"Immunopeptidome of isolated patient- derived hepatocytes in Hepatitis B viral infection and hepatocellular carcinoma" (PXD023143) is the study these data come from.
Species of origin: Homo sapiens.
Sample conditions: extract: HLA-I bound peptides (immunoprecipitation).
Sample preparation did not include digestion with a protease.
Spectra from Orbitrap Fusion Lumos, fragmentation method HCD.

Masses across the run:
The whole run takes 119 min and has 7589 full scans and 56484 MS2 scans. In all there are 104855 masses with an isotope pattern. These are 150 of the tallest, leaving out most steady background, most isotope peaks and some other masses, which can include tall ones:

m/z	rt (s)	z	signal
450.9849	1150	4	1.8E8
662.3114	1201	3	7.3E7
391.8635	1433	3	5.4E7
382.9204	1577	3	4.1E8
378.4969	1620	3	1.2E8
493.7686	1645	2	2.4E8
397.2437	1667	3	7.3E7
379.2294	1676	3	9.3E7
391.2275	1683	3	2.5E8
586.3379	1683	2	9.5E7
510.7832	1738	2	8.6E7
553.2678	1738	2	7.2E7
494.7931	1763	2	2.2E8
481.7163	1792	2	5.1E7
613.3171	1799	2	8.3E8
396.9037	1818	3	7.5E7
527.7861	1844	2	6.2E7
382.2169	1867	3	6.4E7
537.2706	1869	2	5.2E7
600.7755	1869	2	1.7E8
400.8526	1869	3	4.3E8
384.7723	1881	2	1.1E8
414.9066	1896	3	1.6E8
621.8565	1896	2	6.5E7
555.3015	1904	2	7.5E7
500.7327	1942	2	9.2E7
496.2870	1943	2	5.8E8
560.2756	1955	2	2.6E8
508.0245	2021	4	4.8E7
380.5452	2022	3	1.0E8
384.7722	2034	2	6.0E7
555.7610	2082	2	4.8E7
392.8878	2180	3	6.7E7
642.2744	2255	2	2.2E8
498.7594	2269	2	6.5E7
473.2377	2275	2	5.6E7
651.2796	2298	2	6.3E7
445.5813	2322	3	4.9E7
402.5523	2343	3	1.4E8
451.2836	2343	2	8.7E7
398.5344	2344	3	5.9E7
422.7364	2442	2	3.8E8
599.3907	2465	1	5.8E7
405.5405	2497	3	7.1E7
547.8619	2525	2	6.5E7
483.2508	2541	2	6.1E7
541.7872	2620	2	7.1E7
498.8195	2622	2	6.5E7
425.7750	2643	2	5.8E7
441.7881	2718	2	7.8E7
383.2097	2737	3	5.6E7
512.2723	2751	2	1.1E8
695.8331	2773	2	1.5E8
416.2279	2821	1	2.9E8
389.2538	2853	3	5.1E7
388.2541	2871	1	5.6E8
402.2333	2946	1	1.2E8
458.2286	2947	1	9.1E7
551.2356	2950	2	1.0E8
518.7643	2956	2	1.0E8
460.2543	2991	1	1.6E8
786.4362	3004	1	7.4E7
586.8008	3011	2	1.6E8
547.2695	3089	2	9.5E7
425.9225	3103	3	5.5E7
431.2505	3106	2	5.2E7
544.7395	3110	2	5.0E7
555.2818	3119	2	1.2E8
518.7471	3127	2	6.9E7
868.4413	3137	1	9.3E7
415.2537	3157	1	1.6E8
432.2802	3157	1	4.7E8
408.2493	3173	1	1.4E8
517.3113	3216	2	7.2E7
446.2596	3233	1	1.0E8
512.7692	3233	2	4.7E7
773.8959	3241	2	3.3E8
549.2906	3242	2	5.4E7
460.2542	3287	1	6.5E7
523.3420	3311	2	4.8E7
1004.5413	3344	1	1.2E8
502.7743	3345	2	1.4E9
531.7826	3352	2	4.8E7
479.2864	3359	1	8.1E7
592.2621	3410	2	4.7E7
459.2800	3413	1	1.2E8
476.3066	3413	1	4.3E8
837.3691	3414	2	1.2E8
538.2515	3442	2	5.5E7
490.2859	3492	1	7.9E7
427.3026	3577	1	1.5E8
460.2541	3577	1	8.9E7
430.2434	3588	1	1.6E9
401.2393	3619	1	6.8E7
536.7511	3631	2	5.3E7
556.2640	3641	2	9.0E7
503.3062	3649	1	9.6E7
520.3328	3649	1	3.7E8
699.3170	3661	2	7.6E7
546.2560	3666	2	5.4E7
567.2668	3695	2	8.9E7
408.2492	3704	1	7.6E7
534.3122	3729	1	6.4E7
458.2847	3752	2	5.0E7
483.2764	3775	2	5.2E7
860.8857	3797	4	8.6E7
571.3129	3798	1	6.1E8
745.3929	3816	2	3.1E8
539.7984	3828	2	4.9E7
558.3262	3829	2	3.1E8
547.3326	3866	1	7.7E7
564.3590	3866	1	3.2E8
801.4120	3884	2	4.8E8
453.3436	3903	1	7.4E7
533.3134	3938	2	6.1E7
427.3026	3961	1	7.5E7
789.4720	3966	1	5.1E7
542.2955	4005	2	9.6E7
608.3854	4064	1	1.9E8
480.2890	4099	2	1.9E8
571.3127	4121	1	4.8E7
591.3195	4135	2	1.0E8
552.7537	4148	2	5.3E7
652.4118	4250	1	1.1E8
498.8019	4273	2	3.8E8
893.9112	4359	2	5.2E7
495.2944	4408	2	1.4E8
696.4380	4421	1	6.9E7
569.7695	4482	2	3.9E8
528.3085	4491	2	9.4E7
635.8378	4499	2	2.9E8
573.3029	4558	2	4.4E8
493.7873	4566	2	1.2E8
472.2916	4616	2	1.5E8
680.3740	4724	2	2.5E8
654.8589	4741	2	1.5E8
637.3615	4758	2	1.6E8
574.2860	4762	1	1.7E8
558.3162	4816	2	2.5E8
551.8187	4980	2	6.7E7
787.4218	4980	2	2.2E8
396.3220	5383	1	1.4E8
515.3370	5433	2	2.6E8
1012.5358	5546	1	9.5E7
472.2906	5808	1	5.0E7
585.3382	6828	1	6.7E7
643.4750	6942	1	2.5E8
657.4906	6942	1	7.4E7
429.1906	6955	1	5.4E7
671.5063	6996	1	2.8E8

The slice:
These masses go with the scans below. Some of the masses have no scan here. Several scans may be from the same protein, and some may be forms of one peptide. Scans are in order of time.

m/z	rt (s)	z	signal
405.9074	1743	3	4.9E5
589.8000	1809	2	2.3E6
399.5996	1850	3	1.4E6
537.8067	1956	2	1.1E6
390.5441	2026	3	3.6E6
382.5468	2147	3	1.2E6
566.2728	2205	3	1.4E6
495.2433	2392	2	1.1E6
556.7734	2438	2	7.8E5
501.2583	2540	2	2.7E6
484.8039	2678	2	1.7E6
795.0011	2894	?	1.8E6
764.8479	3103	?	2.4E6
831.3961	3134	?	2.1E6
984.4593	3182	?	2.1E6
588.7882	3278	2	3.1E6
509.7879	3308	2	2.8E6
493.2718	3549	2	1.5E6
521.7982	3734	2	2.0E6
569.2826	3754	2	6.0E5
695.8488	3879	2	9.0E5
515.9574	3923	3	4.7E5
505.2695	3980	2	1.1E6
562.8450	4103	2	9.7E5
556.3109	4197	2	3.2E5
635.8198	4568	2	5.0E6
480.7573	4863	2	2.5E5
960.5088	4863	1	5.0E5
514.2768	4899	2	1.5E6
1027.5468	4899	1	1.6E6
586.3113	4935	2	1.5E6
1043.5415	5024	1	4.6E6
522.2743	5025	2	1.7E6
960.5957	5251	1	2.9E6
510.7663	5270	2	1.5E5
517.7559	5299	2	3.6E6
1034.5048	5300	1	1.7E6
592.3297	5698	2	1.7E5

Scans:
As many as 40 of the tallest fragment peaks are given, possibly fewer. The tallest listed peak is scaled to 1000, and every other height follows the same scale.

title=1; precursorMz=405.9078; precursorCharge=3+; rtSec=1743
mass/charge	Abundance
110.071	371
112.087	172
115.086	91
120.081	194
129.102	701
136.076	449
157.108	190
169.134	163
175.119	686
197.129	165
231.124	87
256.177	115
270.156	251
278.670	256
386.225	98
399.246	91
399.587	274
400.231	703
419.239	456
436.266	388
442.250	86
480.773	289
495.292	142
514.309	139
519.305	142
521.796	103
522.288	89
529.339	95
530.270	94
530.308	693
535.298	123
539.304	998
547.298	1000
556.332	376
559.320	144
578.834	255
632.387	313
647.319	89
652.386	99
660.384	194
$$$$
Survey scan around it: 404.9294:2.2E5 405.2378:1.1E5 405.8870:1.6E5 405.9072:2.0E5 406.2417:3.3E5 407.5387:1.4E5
Explained peaks: 175.119 -> y1 +R; 556.332 -> y4 +PQR; 278.670 -> y4^2+; 480.773 -> y7^2+ +YQI; 530.308 -> y8^2+ +V; 256.177 -> b2 +RV; 419.239 -> b3 +Y; 547.298 -> b4 +Q; 660.384 -> b5 +I; 157.108 -> y1-H2O; 442.250 -> y3-NH3; 539.304 -> y4-NH3; 270.156 -> y4-NH3^2+; 652.386 -> y5-NH3; 521.796 -> y8-NH3^2+; 120.081 -> b2-NH3^2+; 530.270 -> b4-NH3; 519.305 -> a4; 632.387 -> a5; 400.231 -> p-NH3^3+; 112.087 -> imm(R-NH3); 136.076 -> imm(Y)
Assignment: RVYQIPQRR (prob. 0.99)
Protein: Kinesin-like protein KIF1C (KIF1C, O43896)

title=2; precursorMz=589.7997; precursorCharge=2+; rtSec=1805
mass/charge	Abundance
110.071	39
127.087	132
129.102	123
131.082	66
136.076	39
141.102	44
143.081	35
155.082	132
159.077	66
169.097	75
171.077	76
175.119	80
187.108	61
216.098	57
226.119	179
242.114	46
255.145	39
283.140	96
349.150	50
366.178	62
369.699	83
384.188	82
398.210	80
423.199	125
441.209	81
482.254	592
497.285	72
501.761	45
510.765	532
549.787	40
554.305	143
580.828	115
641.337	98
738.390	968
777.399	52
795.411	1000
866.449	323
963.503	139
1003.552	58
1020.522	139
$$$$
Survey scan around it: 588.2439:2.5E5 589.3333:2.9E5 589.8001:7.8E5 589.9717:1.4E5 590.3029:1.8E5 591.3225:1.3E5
Explained peaks: nothing assigned
Assignment: unidentified

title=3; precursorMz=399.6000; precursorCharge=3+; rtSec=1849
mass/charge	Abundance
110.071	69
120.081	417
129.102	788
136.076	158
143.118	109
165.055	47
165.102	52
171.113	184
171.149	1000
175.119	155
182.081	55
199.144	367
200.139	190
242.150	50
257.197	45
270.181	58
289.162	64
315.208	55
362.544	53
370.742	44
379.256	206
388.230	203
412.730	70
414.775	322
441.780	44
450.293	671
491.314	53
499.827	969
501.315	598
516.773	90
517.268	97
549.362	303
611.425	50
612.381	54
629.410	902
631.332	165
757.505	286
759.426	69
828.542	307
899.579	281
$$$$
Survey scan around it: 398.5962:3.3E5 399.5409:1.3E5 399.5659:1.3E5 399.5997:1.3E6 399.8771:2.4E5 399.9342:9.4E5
Explained peaks: 175.119 -> y1 +R; 289.162 -> y2 +N; 388.230 -> y3 +V; 501.315 -> y4 +L; 629.410 -> y5 +K; 315.208 -> y5^2+; 757.505 -> y6 +K; 379.256 -> y6^2+; 828.542 -> y7 +A; 414.775 -> y7^2+; 899.579 -> y8 +A; 450.293 -> y8^2+; 499.827 -> y9^2+ +V; 549.362 -> y10^2+ +V; 199.144 -> b2 +VV; 612.381 -> y5-NH3; 370.742 -> y6-NH3^2+; 441.780 -> y8-NH3^2+; 491.314 -> y9-NH3^2+; 171.149 -> a2; 143.118 -> internal VA-CO; 171.113 -> internal VA; 200.139 -> internal AK; 242.150 -> internal VAA; 257.197 -> internal KK; 270.181 -> internal VVA
Assignment: VVVAAKKLVNR (prob. 0.99)
Protein: Uncharacterized protein KIAA2013 (KIAA2013, Q8IYS2)

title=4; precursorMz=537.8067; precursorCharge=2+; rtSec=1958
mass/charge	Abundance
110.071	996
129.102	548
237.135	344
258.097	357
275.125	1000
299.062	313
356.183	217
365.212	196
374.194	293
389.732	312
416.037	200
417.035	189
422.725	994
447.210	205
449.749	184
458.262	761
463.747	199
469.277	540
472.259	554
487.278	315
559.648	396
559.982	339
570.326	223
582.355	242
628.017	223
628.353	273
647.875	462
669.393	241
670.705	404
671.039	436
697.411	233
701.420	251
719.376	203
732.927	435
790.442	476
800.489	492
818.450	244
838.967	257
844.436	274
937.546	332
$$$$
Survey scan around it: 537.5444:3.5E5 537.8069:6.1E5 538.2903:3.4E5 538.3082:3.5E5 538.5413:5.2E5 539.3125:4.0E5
Explained peaks: 701.420 -> y6; 800.489 -> y7 +V; 937.546 -> y8 +H; 469.277 -> y8^2+; 275.125 -> b2 +HH; 374.194 -> b3 +V; 487.278 -> b4 +L; 365.212 -> b6^2+ +KN; 844.436 -> b7 +D; 422.725 -> b7^2+; 472.259 -> b8^2+ +V; 570.326 -> y5-H2O; 356.183 -> b3-H2O; 463.747 -> b8-NH3^2+; 237.135 -> internal HV; 110.071 -> imm(H)
Assignment: HHVLKNDVL (prob. 0.99)
Protein: Microtubule-actin cross-linking factor 1, isoforms 1/2/3/4/5 (MACF1, Q9UPN3)

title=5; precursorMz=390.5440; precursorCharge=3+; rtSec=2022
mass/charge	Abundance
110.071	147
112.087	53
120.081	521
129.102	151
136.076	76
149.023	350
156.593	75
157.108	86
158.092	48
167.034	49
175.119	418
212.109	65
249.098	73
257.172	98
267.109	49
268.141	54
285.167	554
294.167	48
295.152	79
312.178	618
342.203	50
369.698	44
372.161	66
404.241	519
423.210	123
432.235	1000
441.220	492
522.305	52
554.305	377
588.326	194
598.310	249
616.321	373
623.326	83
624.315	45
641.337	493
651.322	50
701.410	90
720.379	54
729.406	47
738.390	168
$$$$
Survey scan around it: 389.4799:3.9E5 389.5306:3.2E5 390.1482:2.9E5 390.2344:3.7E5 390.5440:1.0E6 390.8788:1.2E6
Explained peaks: 175.119 -> y1 +R; 312.178 -> y2 +H; 156.593 -> y2^2+; 441.220 -> y3 +E; 554.305 -> y4 +L; 641.337 -> y5 +S; 738.390 -> y6 +P; 369.698 -> y6^2+; 285.167 -> b2 +RQ; 432.235 -> b3 +F; 616.321 -> b5 +PS; 729.406 -> b6 +L; 157.108 -> y1-H2O; 158.092 -> y1-NH3; 294.167 -> y2-H2O; 295.152 -> y2-NH3; 423.210 -> y3-H2O; 212.109 -> y3-H2O^2+; 623.326 -> y5-H2O; 624.315 -> y5-NH3; 720.379 -> y6-H2O; 268.141 -> b2-NH3; 598.310 -> b5-H2O; 257.172 -> a2; 404.241 -> a3; 588.326 -> a5; 701.410 -> a6; 249.098 -> internal EH-H2O; 267.109 -> internal EH; 110.071 -> imm(H); 112.087 -> imm(R-NH3); 120.081 -> imm(F)
Assignment: RQFPSLEHR (prob. 0.99)
Protein: Coagulation factor XI (F11, P03951)

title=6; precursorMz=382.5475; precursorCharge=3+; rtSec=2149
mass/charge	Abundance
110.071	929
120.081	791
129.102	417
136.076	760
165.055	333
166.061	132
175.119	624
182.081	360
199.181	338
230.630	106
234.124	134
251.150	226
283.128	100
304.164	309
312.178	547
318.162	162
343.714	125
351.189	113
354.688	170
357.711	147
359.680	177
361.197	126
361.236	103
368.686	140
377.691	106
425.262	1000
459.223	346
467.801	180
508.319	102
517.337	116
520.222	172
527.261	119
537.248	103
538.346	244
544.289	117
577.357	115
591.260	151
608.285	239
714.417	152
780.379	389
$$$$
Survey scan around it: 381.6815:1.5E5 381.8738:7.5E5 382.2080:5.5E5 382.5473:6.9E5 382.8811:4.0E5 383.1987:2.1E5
Explained peaks: 175.119 -> y1 +R; 312.178 -> y2 +H; 425.262 -> y3 +I; 538.346 -> y4 +L; 537.248 -> b4; 608.285 -> b5 +A; 520.222 -> b4-NH3; 544.289 -> b5-CH4SO; 591.260 -> b5-NH3; 251.150 -> internal IH; 110.071 -> imm(H); 120.081 -> imm(F)
Assignment: KM[Oxidation]FNALIHR (prob. 0.99)
Protein: Microtubule-actin cross-linking factor 1, isoforms 1/2/3/4/5 (MACF1, Q9UPN3)

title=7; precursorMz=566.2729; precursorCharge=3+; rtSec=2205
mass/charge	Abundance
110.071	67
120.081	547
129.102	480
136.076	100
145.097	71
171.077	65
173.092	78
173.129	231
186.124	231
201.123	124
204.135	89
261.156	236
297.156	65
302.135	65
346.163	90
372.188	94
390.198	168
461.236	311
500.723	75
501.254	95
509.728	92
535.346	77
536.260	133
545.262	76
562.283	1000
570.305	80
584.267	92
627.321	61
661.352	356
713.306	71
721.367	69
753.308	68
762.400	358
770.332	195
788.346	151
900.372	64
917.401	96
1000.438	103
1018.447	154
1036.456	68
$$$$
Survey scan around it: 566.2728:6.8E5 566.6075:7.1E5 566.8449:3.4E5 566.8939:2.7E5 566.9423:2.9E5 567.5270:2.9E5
Explained peaks: 204.135 -> y2 +KG; 261.156 -> y3 +G; 390.198 -> y4 +E; 461.236 -> y5 +A; 562.283 -> y6 +T; 661.352 -> y7 +V; 762.400 -> y8 +T; 788.346 -> b7; 1036.456 -> b9 +FT; 186.124 -> y2-H2O; 372.188 -> y4-H2O; 545.262 -> y6-NH3; 584.267 -> b5-H2O; 713.306 -> b6-H2O; 770.332 -> b7-H2O; 917.401 -> b8-H2O; 1018.447 -> b9-H2O; 509.728 -> b9-H2O^2+; 145.097 -> internal TA-CO; 173.092 -> internal TA; 173.129 -> internal TV-CO; 201.123 -> internal TV; 302.135 -> internal TAE; 120.081 -> imm(F)
Assignment: ETKENEGFTVTAEGKG (prob. 0.99)
Protein: Complement C3 (C3, P01024)

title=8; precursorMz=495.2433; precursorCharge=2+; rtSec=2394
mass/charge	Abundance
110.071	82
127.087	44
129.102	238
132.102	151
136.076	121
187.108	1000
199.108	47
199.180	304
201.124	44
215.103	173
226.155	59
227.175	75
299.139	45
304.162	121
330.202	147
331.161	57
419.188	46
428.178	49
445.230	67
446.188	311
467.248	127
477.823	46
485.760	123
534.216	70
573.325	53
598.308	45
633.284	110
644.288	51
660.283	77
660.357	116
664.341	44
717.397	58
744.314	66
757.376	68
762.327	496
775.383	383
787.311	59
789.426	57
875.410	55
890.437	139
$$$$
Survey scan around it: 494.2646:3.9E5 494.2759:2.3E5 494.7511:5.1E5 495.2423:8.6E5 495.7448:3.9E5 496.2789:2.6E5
Explained peaks: 132.102 -> y1 +L; 330.202 -> y3 +PT; 445.230 -> y4 +D; 573.325 -> y5 +K; 660.357 -> y6 +S; 775.383 -> y7 +D; 215.103 -> b2 +DV; 660.283 -> b6; 757.376 -> y7-H2O; 187.108 -> a2; 199.108 -> internal PT; 331.161 -> internal DSK; 446.188 -> internal DSKD
Assignment: DVDSKDPTL (prob. 0.99)
Protein: eEF1A lysine and N-terminal methyltransferase (METTL13, Q8N6R0)

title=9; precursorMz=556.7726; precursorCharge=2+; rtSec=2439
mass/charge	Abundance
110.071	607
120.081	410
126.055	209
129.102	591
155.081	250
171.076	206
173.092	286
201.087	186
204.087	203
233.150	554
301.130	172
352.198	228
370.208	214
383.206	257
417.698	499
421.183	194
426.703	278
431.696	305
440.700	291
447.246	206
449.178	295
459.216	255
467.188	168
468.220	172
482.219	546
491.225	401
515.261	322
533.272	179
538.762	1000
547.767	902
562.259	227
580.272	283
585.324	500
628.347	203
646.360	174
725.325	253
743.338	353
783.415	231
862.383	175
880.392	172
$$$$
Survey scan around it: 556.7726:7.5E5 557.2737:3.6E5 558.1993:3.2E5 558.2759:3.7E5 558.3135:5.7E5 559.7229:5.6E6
Explained peaks: 233.150 -> y2 +TL; 370.208 -> y3 +H; 533.272 -> y4 +Y; 646.360 -> y5 +L; 783.415 -> y6 +H; 201.087 -> b2 +EA; 467.188 -> b4 +EH; 580.272 -> b5 +L; 743.338 -> b6 +Y; 880.392 -> b7 +H; 440.700 -> b7^2+; 491.225 -> b8^2+ +T; 352.198 -> y3-H2O; 515.261 -> y4-H2O; 628.347 -> y5-H2O; 383.206 -> y6-H2O^2+; 449.178 -> b4-H2O; 562.259 -> b5-H2O; 725.325 -> b6-H2O; 862.383 -> b7-H2O; 431.696 -> b7-H2O^2+; 482.219 -> b8-H2O^2+; 173.092 -> a2; 547.767 -> p-H2O^2+; 301.130 -> internal YH; 110.071 -> imm(H)
Assignment: EAEHLYHTL (prob. 0.99)
Protein: CLIP-associating protein 1 (CLASP1, Q7Z460)

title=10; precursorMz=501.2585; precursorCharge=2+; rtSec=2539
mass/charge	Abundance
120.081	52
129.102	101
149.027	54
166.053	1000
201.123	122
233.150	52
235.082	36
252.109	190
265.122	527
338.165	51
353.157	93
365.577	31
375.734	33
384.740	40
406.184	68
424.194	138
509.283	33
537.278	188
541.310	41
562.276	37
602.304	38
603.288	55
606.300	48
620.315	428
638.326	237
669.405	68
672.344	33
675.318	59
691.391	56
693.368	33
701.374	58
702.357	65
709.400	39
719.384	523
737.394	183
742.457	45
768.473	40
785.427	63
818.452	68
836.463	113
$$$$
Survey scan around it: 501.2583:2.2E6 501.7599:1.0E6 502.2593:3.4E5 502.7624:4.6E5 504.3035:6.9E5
Explained peaks: 166.053 -> y1 +M[Oxidation]; 265.122 -> y2 +V; 252.109 -> b2 +NH; 353.157 -> b3 +T; 424.194 -> b4 +A; 537.278 -> b5 +L; 638.326 -> b6 +T; 737.394 -> b7 +V; 836.463 -> b8 +V; 201.123 -> y2-CH4SO; 235.082 -> b2-NH3; 406.184 -> b4-H2O; 620.315 -> b6-H2O; 719.384 -> b7-H2O; 818.452 -> b8-H2O; 509.283 -> a5; 709.400 -> a7
Assignment: NHTALTVVM[Oxidation] (prob. 0.99)
Protein: Trifunctional purine biosynthetic protein adenosine-3 (GART, P22102)

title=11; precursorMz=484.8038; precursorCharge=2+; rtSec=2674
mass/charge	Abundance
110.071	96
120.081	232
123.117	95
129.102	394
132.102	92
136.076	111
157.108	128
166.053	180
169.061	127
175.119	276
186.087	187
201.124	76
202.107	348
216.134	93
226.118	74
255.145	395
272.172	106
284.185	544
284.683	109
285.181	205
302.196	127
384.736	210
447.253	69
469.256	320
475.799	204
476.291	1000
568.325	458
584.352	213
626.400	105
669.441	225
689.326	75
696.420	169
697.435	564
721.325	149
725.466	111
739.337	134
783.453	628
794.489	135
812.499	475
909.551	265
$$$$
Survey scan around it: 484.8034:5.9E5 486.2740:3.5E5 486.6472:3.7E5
Explained peaks: 175.119 -> y1 +R; 272.172 -> y2 +P; 626.400 -> y6; 725.466 -> y7 +V; 812.499 -> y8 +S; 584.352 -> b6; 697.435 -> b7 +L; 794.489 -> b8 +P; 157.108 -> y1-H2O; 255.145 -> y2-NH3; 669.441 -> a7; 475.799 -> p-H2O^2+; 476.291 -> p-NH3^2+
Assignment: RSVAGLLPR (prob. 0.99)
Protein: Transmembrane protein 87B (TMEM87B, Q96K49)

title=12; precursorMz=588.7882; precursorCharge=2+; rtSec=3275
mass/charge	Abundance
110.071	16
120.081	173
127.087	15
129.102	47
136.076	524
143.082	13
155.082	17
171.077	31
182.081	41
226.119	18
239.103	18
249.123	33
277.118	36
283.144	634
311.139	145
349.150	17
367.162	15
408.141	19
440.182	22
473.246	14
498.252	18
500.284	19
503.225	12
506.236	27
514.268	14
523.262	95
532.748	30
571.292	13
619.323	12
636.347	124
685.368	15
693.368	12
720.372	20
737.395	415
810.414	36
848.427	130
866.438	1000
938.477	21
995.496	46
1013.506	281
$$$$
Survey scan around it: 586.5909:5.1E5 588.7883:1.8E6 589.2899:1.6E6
Explained peaks: 182.081 -> y1 +Y; 239.103 -> y2 +G; 367.162 -> y3 +Q; 523.262 -> y4 +R; 636.347 -> y5 +L; 737.395 -> y6 +T; 866.438 -> y7 +E; 1013.506 -> y8 +F; 311.139 -> b2 +YF; 440.182 -> b3 +E; 810.414 -> b6 +TLR; 938.477 -> b7 +Q; 995.496 -> b8 +G; 498.252 -> b8^2+; 349.150 -> y3-H2O; 506.236 -> y4-NH3; 619.323 -> y5-NH3; 720.372 -> y6-NH3; 848.427 -> y7-H2O; 283.144 -> a2; 249.123 -> internal FE-CO; 277.118 -> internal FE; 500.284 -> internal ETLR; 120.081 -> imm(F); 136.076 -> imm(Y)
Assignment: YFETLRQGY (prob. 0.99)
Protein: Diphosphoinositol polyphosphate phosphohydrolase 1 (NUDT3, O95989)

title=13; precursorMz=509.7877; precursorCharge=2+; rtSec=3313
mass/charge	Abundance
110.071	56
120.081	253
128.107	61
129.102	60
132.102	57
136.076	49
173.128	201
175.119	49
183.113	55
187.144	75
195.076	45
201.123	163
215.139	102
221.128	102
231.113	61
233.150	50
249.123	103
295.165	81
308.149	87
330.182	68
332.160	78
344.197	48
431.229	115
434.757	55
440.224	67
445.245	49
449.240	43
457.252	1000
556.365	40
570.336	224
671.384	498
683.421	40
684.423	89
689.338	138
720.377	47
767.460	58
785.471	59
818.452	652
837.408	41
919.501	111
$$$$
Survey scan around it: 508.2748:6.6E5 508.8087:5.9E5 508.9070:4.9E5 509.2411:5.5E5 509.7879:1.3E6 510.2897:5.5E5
Explained peaks: 175.119 -> y1 +R; 457.252 -> y4 +PAN; 570.336 -> y5 +I; 671.384 -> y6 +T; 818.452 -> y7 +F; 919.501 -> y8 +T; 201.123 -> b2 +VT; 449.240 -> b4 +FT; 440.224 -> y4-NH3; 183.113 -> b2-H2O; 330.182 -> b3-H2O; 431.229 -> b4-H2O; 173.128 -> a2; 187.144 -> internal TI-CO; 215.139 -> internal TI; 221.128 -> internal TF-CO; 231.113 -> internal TF-H2O; 249.123 -> internal TF; 120.081 -> imm(F)
Assignment: VTFTIPANR (prob. 0.99)
Protein: Complement C3 (C3, P01024)

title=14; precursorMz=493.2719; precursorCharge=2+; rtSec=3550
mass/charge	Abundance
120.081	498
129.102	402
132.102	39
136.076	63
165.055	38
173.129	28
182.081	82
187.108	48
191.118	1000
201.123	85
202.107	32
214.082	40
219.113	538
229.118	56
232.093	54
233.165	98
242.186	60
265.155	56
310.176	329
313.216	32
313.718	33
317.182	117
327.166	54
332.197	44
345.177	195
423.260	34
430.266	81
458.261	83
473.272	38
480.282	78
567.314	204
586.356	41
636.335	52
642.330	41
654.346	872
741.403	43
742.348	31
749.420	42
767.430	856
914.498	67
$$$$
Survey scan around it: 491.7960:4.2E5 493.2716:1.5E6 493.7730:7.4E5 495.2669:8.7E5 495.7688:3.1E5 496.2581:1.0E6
Explained peaks: 182.081 -> y1 +Y; 310.176 -> y2 +K; 423.260 -> y3 +L; 480.282 -> y4 +G; 567.314 -> y5 +S; 654.346 -> y6 +S; 767.430 -> y7 +I; 914.498 -> y8 +F; 219.113 -> b2 +AF; 332.197 -> b3 +I; 636.335 -> y6-H2O; 749.420 -> y7-H2O; 191.118 -> a2; 173.129 -> internal IS-CO; 201.123 -> internal IS; 214.082 -> internal SSG-H2O; 232.093 -> internal SSG; 242.186 -> internal LK; 345.177 -> internal ISSG; 120.081 -> imm(F); 136.076 -> imm(Y)
Assignment: AFISSGLKY (prob. 0.99)
Protein: Serum paraoxonase/lactonase 3 (PON3, Q15166) (or a close relative)

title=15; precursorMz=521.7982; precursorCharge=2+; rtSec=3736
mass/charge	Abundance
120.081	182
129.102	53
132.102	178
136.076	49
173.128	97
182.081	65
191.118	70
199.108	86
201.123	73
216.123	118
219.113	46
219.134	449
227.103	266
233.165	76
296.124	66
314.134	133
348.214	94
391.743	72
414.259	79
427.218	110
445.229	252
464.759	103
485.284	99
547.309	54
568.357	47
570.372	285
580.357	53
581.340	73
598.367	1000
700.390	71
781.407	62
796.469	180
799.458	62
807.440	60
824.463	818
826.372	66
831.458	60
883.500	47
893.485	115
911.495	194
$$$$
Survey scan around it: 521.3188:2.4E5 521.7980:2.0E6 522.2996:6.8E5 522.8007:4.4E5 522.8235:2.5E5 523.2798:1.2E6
Explained peaks: 132.102 -> y1 +L; 219.134 -> y2 +S; 445.229 -> y4 +PE; 485.284 -> b4; 598.367 -> b5 +L; 348.214 -> b6^2+ +P; 824.463 -> b7 +E; 911.495 -> b8 +S; 201.123 -> y2-H2O; 427.218 -> y4-H2O; 580.357 -> b5-H2O; 581.340 -> b5-NH3; 807.440 -> b7-NH3; 893.485 -> b8-H2O; 570.372 -> a5; 796.469 -> a7; 883.500 -> a8; 199.108 -> internal PE-CO; 227.103 -> internal PE; 296.124 -> internal PES-H2O; 314.134 -> internal PES
Assignment: QRISLPESL (prob. 0.99)
Protein: Complement C3 (C3, P01024)

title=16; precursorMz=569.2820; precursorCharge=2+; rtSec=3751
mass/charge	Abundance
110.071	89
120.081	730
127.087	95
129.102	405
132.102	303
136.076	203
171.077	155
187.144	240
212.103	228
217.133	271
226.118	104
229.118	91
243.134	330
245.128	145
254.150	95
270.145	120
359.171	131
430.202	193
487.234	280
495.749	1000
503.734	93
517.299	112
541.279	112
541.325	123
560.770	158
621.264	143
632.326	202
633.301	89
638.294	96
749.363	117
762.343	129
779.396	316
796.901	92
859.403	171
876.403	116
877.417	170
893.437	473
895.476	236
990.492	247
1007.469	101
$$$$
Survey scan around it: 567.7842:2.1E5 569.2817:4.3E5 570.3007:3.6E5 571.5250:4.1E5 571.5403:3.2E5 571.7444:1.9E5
Explained peaks: 132.102 -> y1 +L; 517.299 -> y4 +KQE; 632.326 -> y5 +D; 779.396 -> y6 +F; 893.437 -> y7 +N; 990.492 -> y8 +P; 495.749 -> y8^2+; 245.128 -> b2 +FP; 359.171 -> b3 +N; 621.264 -> b5 +FD; 749.363 -> b6 +K; 877.417 -> b7 +Q; 503.734 -> b8^2+ +E; 243.134 -> y2-H2O; 876.403 -> y7-NH3; 487.234 -> y8-NH3^2+; 859.403 -> b7-H2O; 217.133 -> a2; 560.770 -> p-NH3^2+; 212.103 -> internal PN; 120.081 -> imm(F)
Assignment: FPNFDKQEL (prob. 0.99)
Protein: SWI/SNF-related matrix-associated actin-dependent regulator of chromatin subfamily A containing DEAD/H box 1 (SMARCAD1, Q9H4L7)

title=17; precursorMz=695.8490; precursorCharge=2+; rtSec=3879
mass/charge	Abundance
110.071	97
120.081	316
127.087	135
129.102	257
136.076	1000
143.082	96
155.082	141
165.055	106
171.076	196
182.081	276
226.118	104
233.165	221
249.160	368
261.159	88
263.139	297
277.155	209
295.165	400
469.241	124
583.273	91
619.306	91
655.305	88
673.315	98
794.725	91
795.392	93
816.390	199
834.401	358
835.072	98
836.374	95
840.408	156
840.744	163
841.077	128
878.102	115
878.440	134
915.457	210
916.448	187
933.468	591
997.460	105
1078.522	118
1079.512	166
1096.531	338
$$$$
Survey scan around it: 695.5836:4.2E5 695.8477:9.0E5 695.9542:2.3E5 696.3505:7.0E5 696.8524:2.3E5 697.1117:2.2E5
Explained peaks: 182.081 -> y1 +Y; 295.165 -> y2 +L; 261.159 -> b2 +FI; 619.306 -> b5 +DKD; 834.401 -> b7 +NT; 933.468 -> b8 +V; 1096.531 -> b9 +Y; 277.155 -> y2-H2O; 816.390 -> b7-H2O; 915.457 -> b8-H2O; 916.448 -> b8-NH3; 1078.522 -> b9-H2O; 1079.512 -> b9-NH3; 233.165 -> a2; 263.139 -> internal VY; 120.081 -> imm(F); 136.076 -> imm(Y)
Assignment: FIDKDNTVYLY (prob. 0.99)
Protein: Serum paraoxonase/lactonase 3 (PON3, Q15166)

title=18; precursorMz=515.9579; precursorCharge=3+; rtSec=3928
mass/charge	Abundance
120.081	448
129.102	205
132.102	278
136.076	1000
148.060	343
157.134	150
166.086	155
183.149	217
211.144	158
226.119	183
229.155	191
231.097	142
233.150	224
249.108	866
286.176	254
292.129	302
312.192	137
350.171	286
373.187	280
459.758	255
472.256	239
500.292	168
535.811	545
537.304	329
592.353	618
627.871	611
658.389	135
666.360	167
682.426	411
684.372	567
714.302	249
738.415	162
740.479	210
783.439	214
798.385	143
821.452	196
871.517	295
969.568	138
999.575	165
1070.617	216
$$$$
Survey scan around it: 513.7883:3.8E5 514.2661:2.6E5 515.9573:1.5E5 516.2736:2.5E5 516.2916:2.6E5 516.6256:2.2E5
Explained peaks: 132.102 -> y1 +L; 229.155 -> y2 +P; 286.176 -> y3 +G; 740.479 -> y7; 871.517 -> y8 +M; 999.575 -> y9 +Q; 500.292 -> y9^2+; 1070.617 -> y10 +A; 535.811 -> y10^2+; 592.353 -> y11^2+ +L; 627.871 -> y12^2+ +A; 292.129 -> b3 +AGY; 211.144 -> y2-H2O; 136.076 -> imm(Y)
Assignment: AGYALAQMGRLKGPL (prob. 0.99)
Protein: Complement C3 (C3, P01024)

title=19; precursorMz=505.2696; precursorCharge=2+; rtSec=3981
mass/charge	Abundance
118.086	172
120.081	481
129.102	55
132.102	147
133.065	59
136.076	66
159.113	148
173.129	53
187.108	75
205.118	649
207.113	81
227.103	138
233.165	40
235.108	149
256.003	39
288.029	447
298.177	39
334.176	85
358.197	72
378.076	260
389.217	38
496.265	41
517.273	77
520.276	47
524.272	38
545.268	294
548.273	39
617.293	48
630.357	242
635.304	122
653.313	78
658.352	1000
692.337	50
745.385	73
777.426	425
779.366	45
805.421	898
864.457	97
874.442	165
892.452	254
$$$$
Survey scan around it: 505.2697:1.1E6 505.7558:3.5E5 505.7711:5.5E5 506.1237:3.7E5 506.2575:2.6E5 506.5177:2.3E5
Explained peaks: 118.086 -> y1 +V; 205.118 -> y2 +S; 545.268 -> b5; 658.352 -> b6 +L; 805.421 -> b7 +F; 892.452 -> b8 +S; 187.108 -> y2-H2O; 334.176 -> y3-H2O; 874.442 -> b8-H2O; 517.273 -> a5; 630.357 -> a6; 777.426 -> a7; 864.457 -> a8; 496.265 -> p-H2O^2+; 207.113 -> internal FS-CO; 235.108 -> internal FS; 120.081 -> imm(F)
Assignment: SRDSVLFSV (prob. 0.98)
Protein: Microtubule-actin cross-linking factor 1, isoforms 1/2/3/4/5 (MACF1, Q9UPN3)

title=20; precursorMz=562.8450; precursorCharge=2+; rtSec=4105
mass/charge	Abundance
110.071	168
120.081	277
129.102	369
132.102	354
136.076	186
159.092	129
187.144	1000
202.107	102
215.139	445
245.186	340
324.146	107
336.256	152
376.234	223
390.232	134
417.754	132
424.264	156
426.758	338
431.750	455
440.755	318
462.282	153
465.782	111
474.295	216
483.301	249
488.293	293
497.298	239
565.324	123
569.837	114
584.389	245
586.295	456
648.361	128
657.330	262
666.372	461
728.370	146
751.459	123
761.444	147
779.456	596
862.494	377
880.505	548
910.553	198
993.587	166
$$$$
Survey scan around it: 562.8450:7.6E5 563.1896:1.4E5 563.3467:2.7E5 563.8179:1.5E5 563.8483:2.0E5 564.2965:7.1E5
Explained peaks: 132.102 -> y1 +I; 245.186 -> y2 +I; 910.553 -> y7; 215.139 -> b2 +TI; 666.372 -> b5 +KHW; 779.456 -> b6 +I; 390.232 -> b6^2+; 880.505 -> b7 +T; 440.755 -> b7^2+; 993.587 -> b8 +I; 497.298 -> b8^2+; 462.282 -> b4-H2O; 648.361 -> b5-H2O; 761.444 -> b6-H2O; 862.494 -> b7-H2O; 431.750 -> b7-H2O^2+; 488.293 -> b8-H2O^2+; 187.144 -> a2; 751.459 -> a6; 324.146 -> internal HW; 565.324 -> internal IKHW; 110.071 -> imm(H); 159.092 -> imm(W)
Assignment: TIKHWITII (prob. 0.98)
Protein: Microtubule-actin cross-linking factor 1, isoforms 1/2/3/4/5 (MACF1, Q9UPN3) (or a close relative)

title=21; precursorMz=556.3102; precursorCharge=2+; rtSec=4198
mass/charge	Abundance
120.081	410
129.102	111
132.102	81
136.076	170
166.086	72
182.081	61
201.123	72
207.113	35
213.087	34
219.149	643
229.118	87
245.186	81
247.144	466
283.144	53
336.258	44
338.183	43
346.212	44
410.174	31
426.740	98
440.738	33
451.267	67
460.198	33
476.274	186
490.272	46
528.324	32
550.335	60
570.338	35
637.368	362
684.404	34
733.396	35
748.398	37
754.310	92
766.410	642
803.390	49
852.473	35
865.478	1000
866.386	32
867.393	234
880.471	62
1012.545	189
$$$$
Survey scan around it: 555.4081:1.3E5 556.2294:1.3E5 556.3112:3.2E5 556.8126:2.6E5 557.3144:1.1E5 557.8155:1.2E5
Explained peaks: 182.081 -> y1 +Y; 338.183 -> y2 +R; 451.267 -> y3 +L; 550.335 -> y4 +V; 637.368 -> y5 +S; 766.410 -> y6 +E; 865.478 -> y7 +V; 1012.545 -> y8 +F; 247.144 -> b2 +VF; 346.212 -> b3 +V; 748.398 -> y6-H2O; 219.149 -> a2; 201.123 -> internal VE-CO; 229.118 -> internal VE; 120.081 -> imm(F); 136.076 -> imm(Y)
Assignment: VFVESVLRY (prob. 0.99)
Protein: V-type proton ATPase subunit C 1 (ATP6V1C1, P21283) (or a close relative)

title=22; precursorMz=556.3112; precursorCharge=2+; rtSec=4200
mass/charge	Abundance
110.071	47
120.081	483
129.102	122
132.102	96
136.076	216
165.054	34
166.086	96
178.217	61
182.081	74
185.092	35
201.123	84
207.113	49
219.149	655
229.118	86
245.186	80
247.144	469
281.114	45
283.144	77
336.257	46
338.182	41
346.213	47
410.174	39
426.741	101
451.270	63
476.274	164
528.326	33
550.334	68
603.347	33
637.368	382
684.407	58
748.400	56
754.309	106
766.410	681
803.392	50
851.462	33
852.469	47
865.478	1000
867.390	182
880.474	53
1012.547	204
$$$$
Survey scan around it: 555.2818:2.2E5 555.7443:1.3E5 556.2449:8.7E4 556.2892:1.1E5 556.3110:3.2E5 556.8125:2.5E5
The same precursor as scan 21 and at about the same time. The peaks in common include scan 21's y1, y2, y3, y4, y5, y6, y7 and y8.
Explained peaks: 182.081 -> y1 +Y; 338.182 -> y2 +R; 451.270 -> y3 +L; 550.334 -> y4 +V; 637.368 -> y5 +S; 766.410 -> y6 +E; 865.478 -> y7 +V; 1012.547 -> y8 +F; 247.144 -> b2 +VF; 346.213 -> b3 +V; 748.400 -> y6-H2O; 219.149 -> a2; 201.123 -> internal VE-CO; 229.118 -> internal VE; 120.081 -> imm(F); 136.076 -> imm(Y)
Assignment: VFVESVLRY (prob. 0.99)
Protein: V-type proton ATPase subunit C 1 (ATP6V1C1, P21283) (or a close relative)

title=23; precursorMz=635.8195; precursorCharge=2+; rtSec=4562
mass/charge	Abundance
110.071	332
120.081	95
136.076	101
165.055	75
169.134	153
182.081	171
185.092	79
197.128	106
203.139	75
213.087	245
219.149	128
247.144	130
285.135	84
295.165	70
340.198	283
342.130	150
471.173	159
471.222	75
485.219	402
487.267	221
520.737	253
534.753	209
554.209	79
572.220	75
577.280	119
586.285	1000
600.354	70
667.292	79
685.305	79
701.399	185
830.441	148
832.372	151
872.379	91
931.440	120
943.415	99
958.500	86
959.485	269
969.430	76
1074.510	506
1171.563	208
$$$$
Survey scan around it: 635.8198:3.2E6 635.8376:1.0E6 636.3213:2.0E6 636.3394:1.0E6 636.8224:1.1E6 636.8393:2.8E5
Explained peaks: 203.139 -> y2 +AL; 340.198 -> y3 +H; 487.267 -> y4 +F; 600.354 -> y5 +I; 701.399 -> y6 +T; 830.441 -> y7 +E; 959.485 -> y8 +E; 1074.510 -> y9 +D; 1171.563 -> y10 +P; 586.285 -> y10^2+; 197.128 -> b2 +VP; 931.440 -> b8; 534.753 -> b9^2+ +H; 577.280 -> y10-H2O^2+; 169.134 -> a2; 185.092 -> internal PD-CO; 213.087 -> internal PD; 285.135 -> internal FH; 342.130 -> internal PDE; 471.173 -> internal PDEE; 572.220 -> internal PDEET; 685.305 -> internal PDEETI; 110.071 -> imm(H); 120.081 -> imm(F)
Assignment: VPDEETIFHAL (prob. 0.99)
Protein: Kelch-like protein 4 (KLHL4, Q9C0H6) (or a close relative)

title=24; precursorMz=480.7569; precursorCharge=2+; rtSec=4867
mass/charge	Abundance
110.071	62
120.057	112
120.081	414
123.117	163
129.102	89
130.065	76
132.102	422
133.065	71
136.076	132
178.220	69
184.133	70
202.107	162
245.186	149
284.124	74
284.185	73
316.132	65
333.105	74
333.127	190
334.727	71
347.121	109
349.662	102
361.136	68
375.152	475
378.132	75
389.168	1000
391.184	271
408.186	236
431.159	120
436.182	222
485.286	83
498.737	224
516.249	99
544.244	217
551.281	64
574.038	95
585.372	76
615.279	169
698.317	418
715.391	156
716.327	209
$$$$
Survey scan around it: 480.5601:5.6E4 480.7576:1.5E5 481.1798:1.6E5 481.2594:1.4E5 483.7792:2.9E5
Explained peaks: 132.102 -> y1 +L; 245.186 -> y2 +L; 316.132 -> b3 +M[Oxidation]PA; 431.159 -> b4 +D; 544.244 -> b5 +I; 615.279 -> b6 +A; 716.327 -> b7 +T; 551.281 -> b6-CH4SO; 698.317 -> b7-H2O; 516.249 -> a5; 284.124 -> internal PAD
Assignment: M[Oxidation]PADIATLL (prob. 0.99)
Protein: SWI/SNF-related matrix-associated actin-dependent regulator of chromatin subfamily A containing DEAD/H box 1 (SMARCAD1, Q9H4L7)

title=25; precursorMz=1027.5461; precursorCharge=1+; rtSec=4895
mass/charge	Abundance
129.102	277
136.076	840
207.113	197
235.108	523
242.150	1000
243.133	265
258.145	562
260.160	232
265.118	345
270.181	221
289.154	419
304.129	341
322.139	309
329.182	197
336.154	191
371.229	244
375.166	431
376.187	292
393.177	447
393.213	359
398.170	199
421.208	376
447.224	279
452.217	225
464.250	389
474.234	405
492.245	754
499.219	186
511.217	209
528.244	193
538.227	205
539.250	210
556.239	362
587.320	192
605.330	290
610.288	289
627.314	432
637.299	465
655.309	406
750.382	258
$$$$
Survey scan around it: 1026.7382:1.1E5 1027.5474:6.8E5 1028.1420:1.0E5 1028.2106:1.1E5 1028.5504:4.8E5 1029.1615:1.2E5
Explained peaks: 260.160 -> y2 +QL; 235.108 -> b2 +YA; 398.170 -> b3 +Y; 499.219 -> b4 +T; 556.239 -> b5 +G; 655.309 -> b6 +V; 242.150 -> y2-H2O; 538.227 -> b5-H2O; 637.299 -> b6-H2O; 750.382 -> b7-H2O; 207.113 -> a2; 528.244 -> a5; 627.314 -> a6; 258.145 -> internal TGV; 270.181 -> internal GVL; 304.129 -> internal YTG-H2O; 322.139 -> internal YTG; 336.154 -> internal AYT; 371.229 -> internal TGVL; 393.177 -> internal AYTG; 421.208 -> internal YTGV; 136.076 -> imm(Y)
Assignment: YAYTGVLQL (prob. 0.95)
Protein: Kelch-like protein 4 (KLHL4, Q9C0H6)

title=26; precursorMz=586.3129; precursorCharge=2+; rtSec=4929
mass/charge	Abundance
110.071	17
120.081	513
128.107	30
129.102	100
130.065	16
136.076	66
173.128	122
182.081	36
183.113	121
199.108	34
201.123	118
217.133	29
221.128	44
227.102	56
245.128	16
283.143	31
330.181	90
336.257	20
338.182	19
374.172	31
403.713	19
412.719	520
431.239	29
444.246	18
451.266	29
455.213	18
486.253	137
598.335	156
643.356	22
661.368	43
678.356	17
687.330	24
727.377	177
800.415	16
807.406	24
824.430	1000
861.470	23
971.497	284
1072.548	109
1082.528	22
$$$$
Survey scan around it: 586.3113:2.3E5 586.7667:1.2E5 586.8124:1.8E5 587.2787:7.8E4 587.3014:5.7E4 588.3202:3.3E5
Explained peaks: 182.081 -> y1 +Y; 338.182 -> y2 +R; 451.266 -> y3 +L; 598.335 -> y4 +F; 727.377 -> y5 +E; 824.430 -> y6 +P; 412.719 -> y6^2+; 971.497 -> y7 +F; 486.253 -> y7^2+; 1072.548 -> y8 +T; 201.123 -> b2 +VT; 807.406 -> y6-NH3; 403.713 -> y6-H2O^2+; 183.113 -> b2-H2O; 330.181 -> b3-H2O; 173.128 -> a2; 199.108 -> internal PE-CO; 217.133 -> internal FP-CO; 227.102 -> internal PE; 245.128 -> internal FP; 374.172 -> internal FPE; 643.356 -> internal PEFLR; 120.081 -> imm(F); 136.076 -> imm(Y)
Assignment: VTFPEFLRY (prob. 0.99)
Protein: Carbohydrate sulfotransferase 14 (CHST14, Q8NCH0)

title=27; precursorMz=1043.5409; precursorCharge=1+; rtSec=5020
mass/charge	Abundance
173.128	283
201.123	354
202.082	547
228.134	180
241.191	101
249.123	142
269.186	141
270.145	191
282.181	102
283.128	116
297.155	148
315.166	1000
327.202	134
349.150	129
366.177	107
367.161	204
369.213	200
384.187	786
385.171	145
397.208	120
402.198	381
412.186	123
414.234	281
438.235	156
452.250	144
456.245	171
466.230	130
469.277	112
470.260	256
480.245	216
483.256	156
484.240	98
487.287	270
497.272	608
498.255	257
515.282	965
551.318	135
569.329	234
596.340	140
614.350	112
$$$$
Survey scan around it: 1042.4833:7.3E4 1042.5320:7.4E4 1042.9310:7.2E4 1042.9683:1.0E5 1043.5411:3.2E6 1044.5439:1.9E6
Explained peaks: 283.128 -> y2 +TY; 201.123 -> b2 +SI; 402.198 -> b4 +SN; 515.282 -> b5 +L; 614.350 -> b6 +V; 412.186 -> y3-H2O; 384.187 -> b4-H2O; 385.171 -> b4-NH3; 497.272 -> b5-H2O; 498.255 -> b5-NH3; 596.340 -> b6-H2O; 173.128 -> a2; 487.287 -> a5; 202.082 -> internal SN; 228.134 -> internal NL; 249.123 -> internal FT; 297.155 -> internal ISN-H2O; 315.166 -> internal ISN; 327.202 -> internal NLV; 414.234 -> internal SNLV
Assignment: SISNLVFTY (prob. 0.99)
Protein: Transcription factor SOX-4 (SOX4, Q06945)

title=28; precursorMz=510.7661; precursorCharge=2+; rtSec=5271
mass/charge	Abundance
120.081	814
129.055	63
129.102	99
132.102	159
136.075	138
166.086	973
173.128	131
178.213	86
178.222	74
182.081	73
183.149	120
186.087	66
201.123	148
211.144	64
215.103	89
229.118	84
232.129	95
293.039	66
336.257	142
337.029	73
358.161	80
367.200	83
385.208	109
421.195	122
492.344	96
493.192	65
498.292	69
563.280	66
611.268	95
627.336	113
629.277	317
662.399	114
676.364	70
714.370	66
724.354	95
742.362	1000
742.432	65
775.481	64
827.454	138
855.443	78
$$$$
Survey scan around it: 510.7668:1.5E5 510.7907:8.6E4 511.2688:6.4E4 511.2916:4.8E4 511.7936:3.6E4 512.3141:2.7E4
Explained peaks: 166.086 -> y1 +F; 211.144 -> b2 +IP; 385.208 -> b4 +SS; 498.292 -> b5 +I; 627.336 -> b6 +E; 742.362 -> b7 +D; 855.443 -> b8 +I; 367.200 -> b4-H2O; 724.354 -> b7-H2O; 183.149 -> a2; 714.370 -> a7; 827.454 -> a8; 173.128 -> internal SI-CO; 201.123 -> internal SI; 229.118 -> internal DI; 358.161 -> internal IED; 629.277 -> internal PSSIED; 120.081 -> imm(F)
Assignment: IPSSIEDIF (prob. 0.90) or LSSPEDLIF (prob. 0.10)
The fragments do not clearly separate these candidates.
Protein: NEDD8-activating enzyme E1 regulatory subunit (NAE1, Q13564)

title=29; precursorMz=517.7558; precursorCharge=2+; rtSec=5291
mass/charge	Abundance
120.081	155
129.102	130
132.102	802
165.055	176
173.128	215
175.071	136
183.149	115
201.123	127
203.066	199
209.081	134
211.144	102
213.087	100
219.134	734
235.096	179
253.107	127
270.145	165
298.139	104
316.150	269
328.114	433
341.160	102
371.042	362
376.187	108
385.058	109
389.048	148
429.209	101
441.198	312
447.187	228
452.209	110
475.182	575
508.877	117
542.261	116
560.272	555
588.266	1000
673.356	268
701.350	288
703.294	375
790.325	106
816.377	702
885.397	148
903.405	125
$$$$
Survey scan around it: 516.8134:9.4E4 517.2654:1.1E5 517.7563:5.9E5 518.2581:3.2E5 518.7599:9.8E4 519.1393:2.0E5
Explained peaks: 132.102 -> y1 +L; 219.134 -> y2 +S; 211.144 -> b2 +LP; 441.198 -> b4 +DD; 588.266 -> b5 +F; 701.350 -> b6 +I; 816.377 -> b7 +D; 903.405 -> b8 +S; 201.123 -> y2-H2O; 316.150 -> y3-H2O; 885.397 -> b8-H2O; 183.149 -> a2; 560.272 -> a5; 673.356 -> a6; 175.071 -> internal DS-CO; 203.066 -> internal DS; 213.087 -> internal PD; 328.114 -> internal PDD; 376.187 -> internal DFI; 475.182 -> internal PDDF; 703.294 -> internal PDDFID; 120.081 -> imm(F)
Assignment: LPDDFIDSL (prob. 0.98)
Protein: Neurolysin, mitochondrial (NLN, Q9BYT8)

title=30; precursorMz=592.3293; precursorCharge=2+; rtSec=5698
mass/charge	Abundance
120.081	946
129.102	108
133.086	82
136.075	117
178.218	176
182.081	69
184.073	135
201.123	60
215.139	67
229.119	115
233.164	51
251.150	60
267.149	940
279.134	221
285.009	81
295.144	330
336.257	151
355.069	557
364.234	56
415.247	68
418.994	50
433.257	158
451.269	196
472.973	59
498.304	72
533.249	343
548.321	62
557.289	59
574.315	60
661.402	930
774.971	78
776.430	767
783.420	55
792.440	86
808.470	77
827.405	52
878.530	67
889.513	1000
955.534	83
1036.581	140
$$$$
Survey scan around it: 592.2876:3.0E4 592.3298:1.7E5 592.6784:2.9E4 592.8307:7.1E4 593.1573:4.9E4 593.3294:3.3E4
Explained peaks: 182.081 -> y1 +Y; 279.134 -> y2 +P; 548.321 -> y4 +RL; 661.402 -> y5 +L; 776.430 -> y6 +D; 889.513 -> y7 +I; 1036.581 -> y8 +F; 295.144 -> b2 +FF; 792.440 -> b6; 267.149 -> a2; 201.123 -> internal ID-CO; 229.119 -> internal ID; 498.304 -> internal IDLR; 120.081 -> imm(F); 136.075 -> imm(Y)
Assignment: FFIDLRLPY (prob. 0.99)
Protein: Complement C3 (C3, P01024)

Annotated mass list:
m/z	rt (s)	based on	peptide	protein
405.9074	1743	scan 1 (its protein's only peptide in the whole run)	RVYQIPQRR	KIF1C (rests on one peptide)
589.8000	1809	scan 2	unknown	-
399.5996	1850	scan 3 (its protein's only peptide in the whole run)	VVVAAKKLVNR	KIAA2013 (rests on one peptide)
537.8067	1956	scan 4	HHVLKNDVL	MACF1
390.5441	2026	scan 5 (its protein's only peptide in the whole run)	RQFPSLEHR	F11 (rests on one peptide)
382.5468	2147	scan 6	KM[Oxidation]FNALIHR	MACF1
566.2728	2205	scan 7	ETKENEGFTVTAEGKG	C3
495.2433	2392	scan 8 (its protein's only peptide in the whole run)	DVDSKDPTL	METTL13 (rests on one peptide)
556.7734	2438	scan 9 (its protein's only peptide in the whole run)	EAEHLYHTL	CLASP1 (rests on one peptide)
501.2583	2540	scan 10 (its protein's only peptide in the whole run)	NHTALTVVM[Oxidation]	GART (rests on one peptide)
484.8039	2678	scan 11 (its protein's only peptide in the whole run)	RSVAGLLPR	TMEM87B (rests on one peptide)
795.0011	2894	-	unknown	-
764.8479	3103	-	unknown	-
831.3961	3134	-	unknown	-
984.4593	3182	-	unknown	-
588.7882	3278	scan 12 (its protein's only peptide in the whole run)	YFETLRQGY	NUDT3 (rests on one peptide)
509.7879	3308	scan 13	VTFTIPANR	C3
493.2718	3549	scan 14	AFISSGLKY	PON3 (or a close relative)
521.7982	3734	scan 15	QRISLPESL	C3
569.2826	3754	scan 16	FPNFDKQEL	SMARCAD1
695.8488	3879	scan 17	FIDKDNTVYLY	PON3
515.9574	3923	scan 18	AGYALAQMGRLKGPL	C3
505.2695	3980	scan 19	SRDSVLFSV	MACF1
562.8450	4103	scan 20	TIKHWITII	MACF1 (or a close relative)
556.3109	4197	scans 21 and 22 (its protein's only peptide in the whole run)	VFVESVLRY	ATP6V1C1 (or a close relative) (rests on one peptide)
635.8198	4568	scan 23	VPDEETIFHAL	KLHL4 (or a close relative)
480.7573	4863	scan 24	M[Oxidation]PADIATLL	SMARCAD1
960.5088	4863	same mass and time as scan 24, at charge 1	M[Oxidation]PADIATLL	SMARCAD1
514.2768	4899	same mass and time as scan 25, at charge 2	YAYTGVLQL	KLHL4
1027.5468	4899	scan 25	YAYTGVLQL	KLHL4
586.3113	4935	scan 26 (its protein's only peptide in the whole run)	VTFPEFLRY	CHST14 (rests on one peptide)
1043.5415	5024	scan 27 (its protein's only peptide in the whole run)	SISNLVFTY	SOX4 (rests on one peptide)
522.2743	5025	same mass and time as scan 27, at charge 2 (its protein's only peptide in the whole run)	SISNLVFTY	SOX4 (rests on one peptide)
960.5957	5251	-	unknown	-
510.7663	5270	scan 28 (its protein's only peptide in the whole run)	IPSSIEDIF	NAE1 (rests on one peptide)
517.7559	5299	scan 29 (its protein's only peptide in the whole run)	LPDDFIDSL	NLN (rests on one peptide)
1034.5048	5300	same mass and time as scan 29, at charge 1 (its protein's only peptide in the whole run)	LPDDFIDSL	NLN (rests on one peptide)
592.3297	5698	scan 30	FFIDLRLPY	C3

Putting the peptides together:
- Scans 4, 6, 19 and 20: 4 peptides of Microtubule-actin cross-linking factor 1, isoforms 1/2/3/4/5 (MACF1, Q9UPN3). These scans cover residues 227-235, 1004-1012, 6266-6274 and 6847-6855 of its 7388 residues. 1 of the peptides could also come from a close relative.
- Scans 7, 13, 15, 18 and 30: 5 peptides of Complement C3 (C3, P01024). These scans cover residues 86-94, 280-288, 829-837, 1192-1206 and 1323-1338 of its 1663 residues.
- Scans 14 and 17: 2 peptides of Serum paraoxonase/lactonase 3 (PON3, Q15166). These scans cover residues 63-71 and 119-129 of its 354 residues. 1 of the peptides could also come from a close relative.
- Scans 16 and 24: 2 peptides of SWI/SNF-related matrix-associated actin-dependent regulator of chromatin subfamily A containing DEAD/H box 1 (SMARCAD1, Q9H4L7). These scans cover residues 263-271 and 1012-1020 of its 1026 residues.
- Scans 23 and 25: 2 peptides of Kelch-like protein 4 (KLHL4, Q9C0H6). These scans cover residues 239-247 and 339-349 of its 718 residues. 1 of the peptides could also come from a close relative.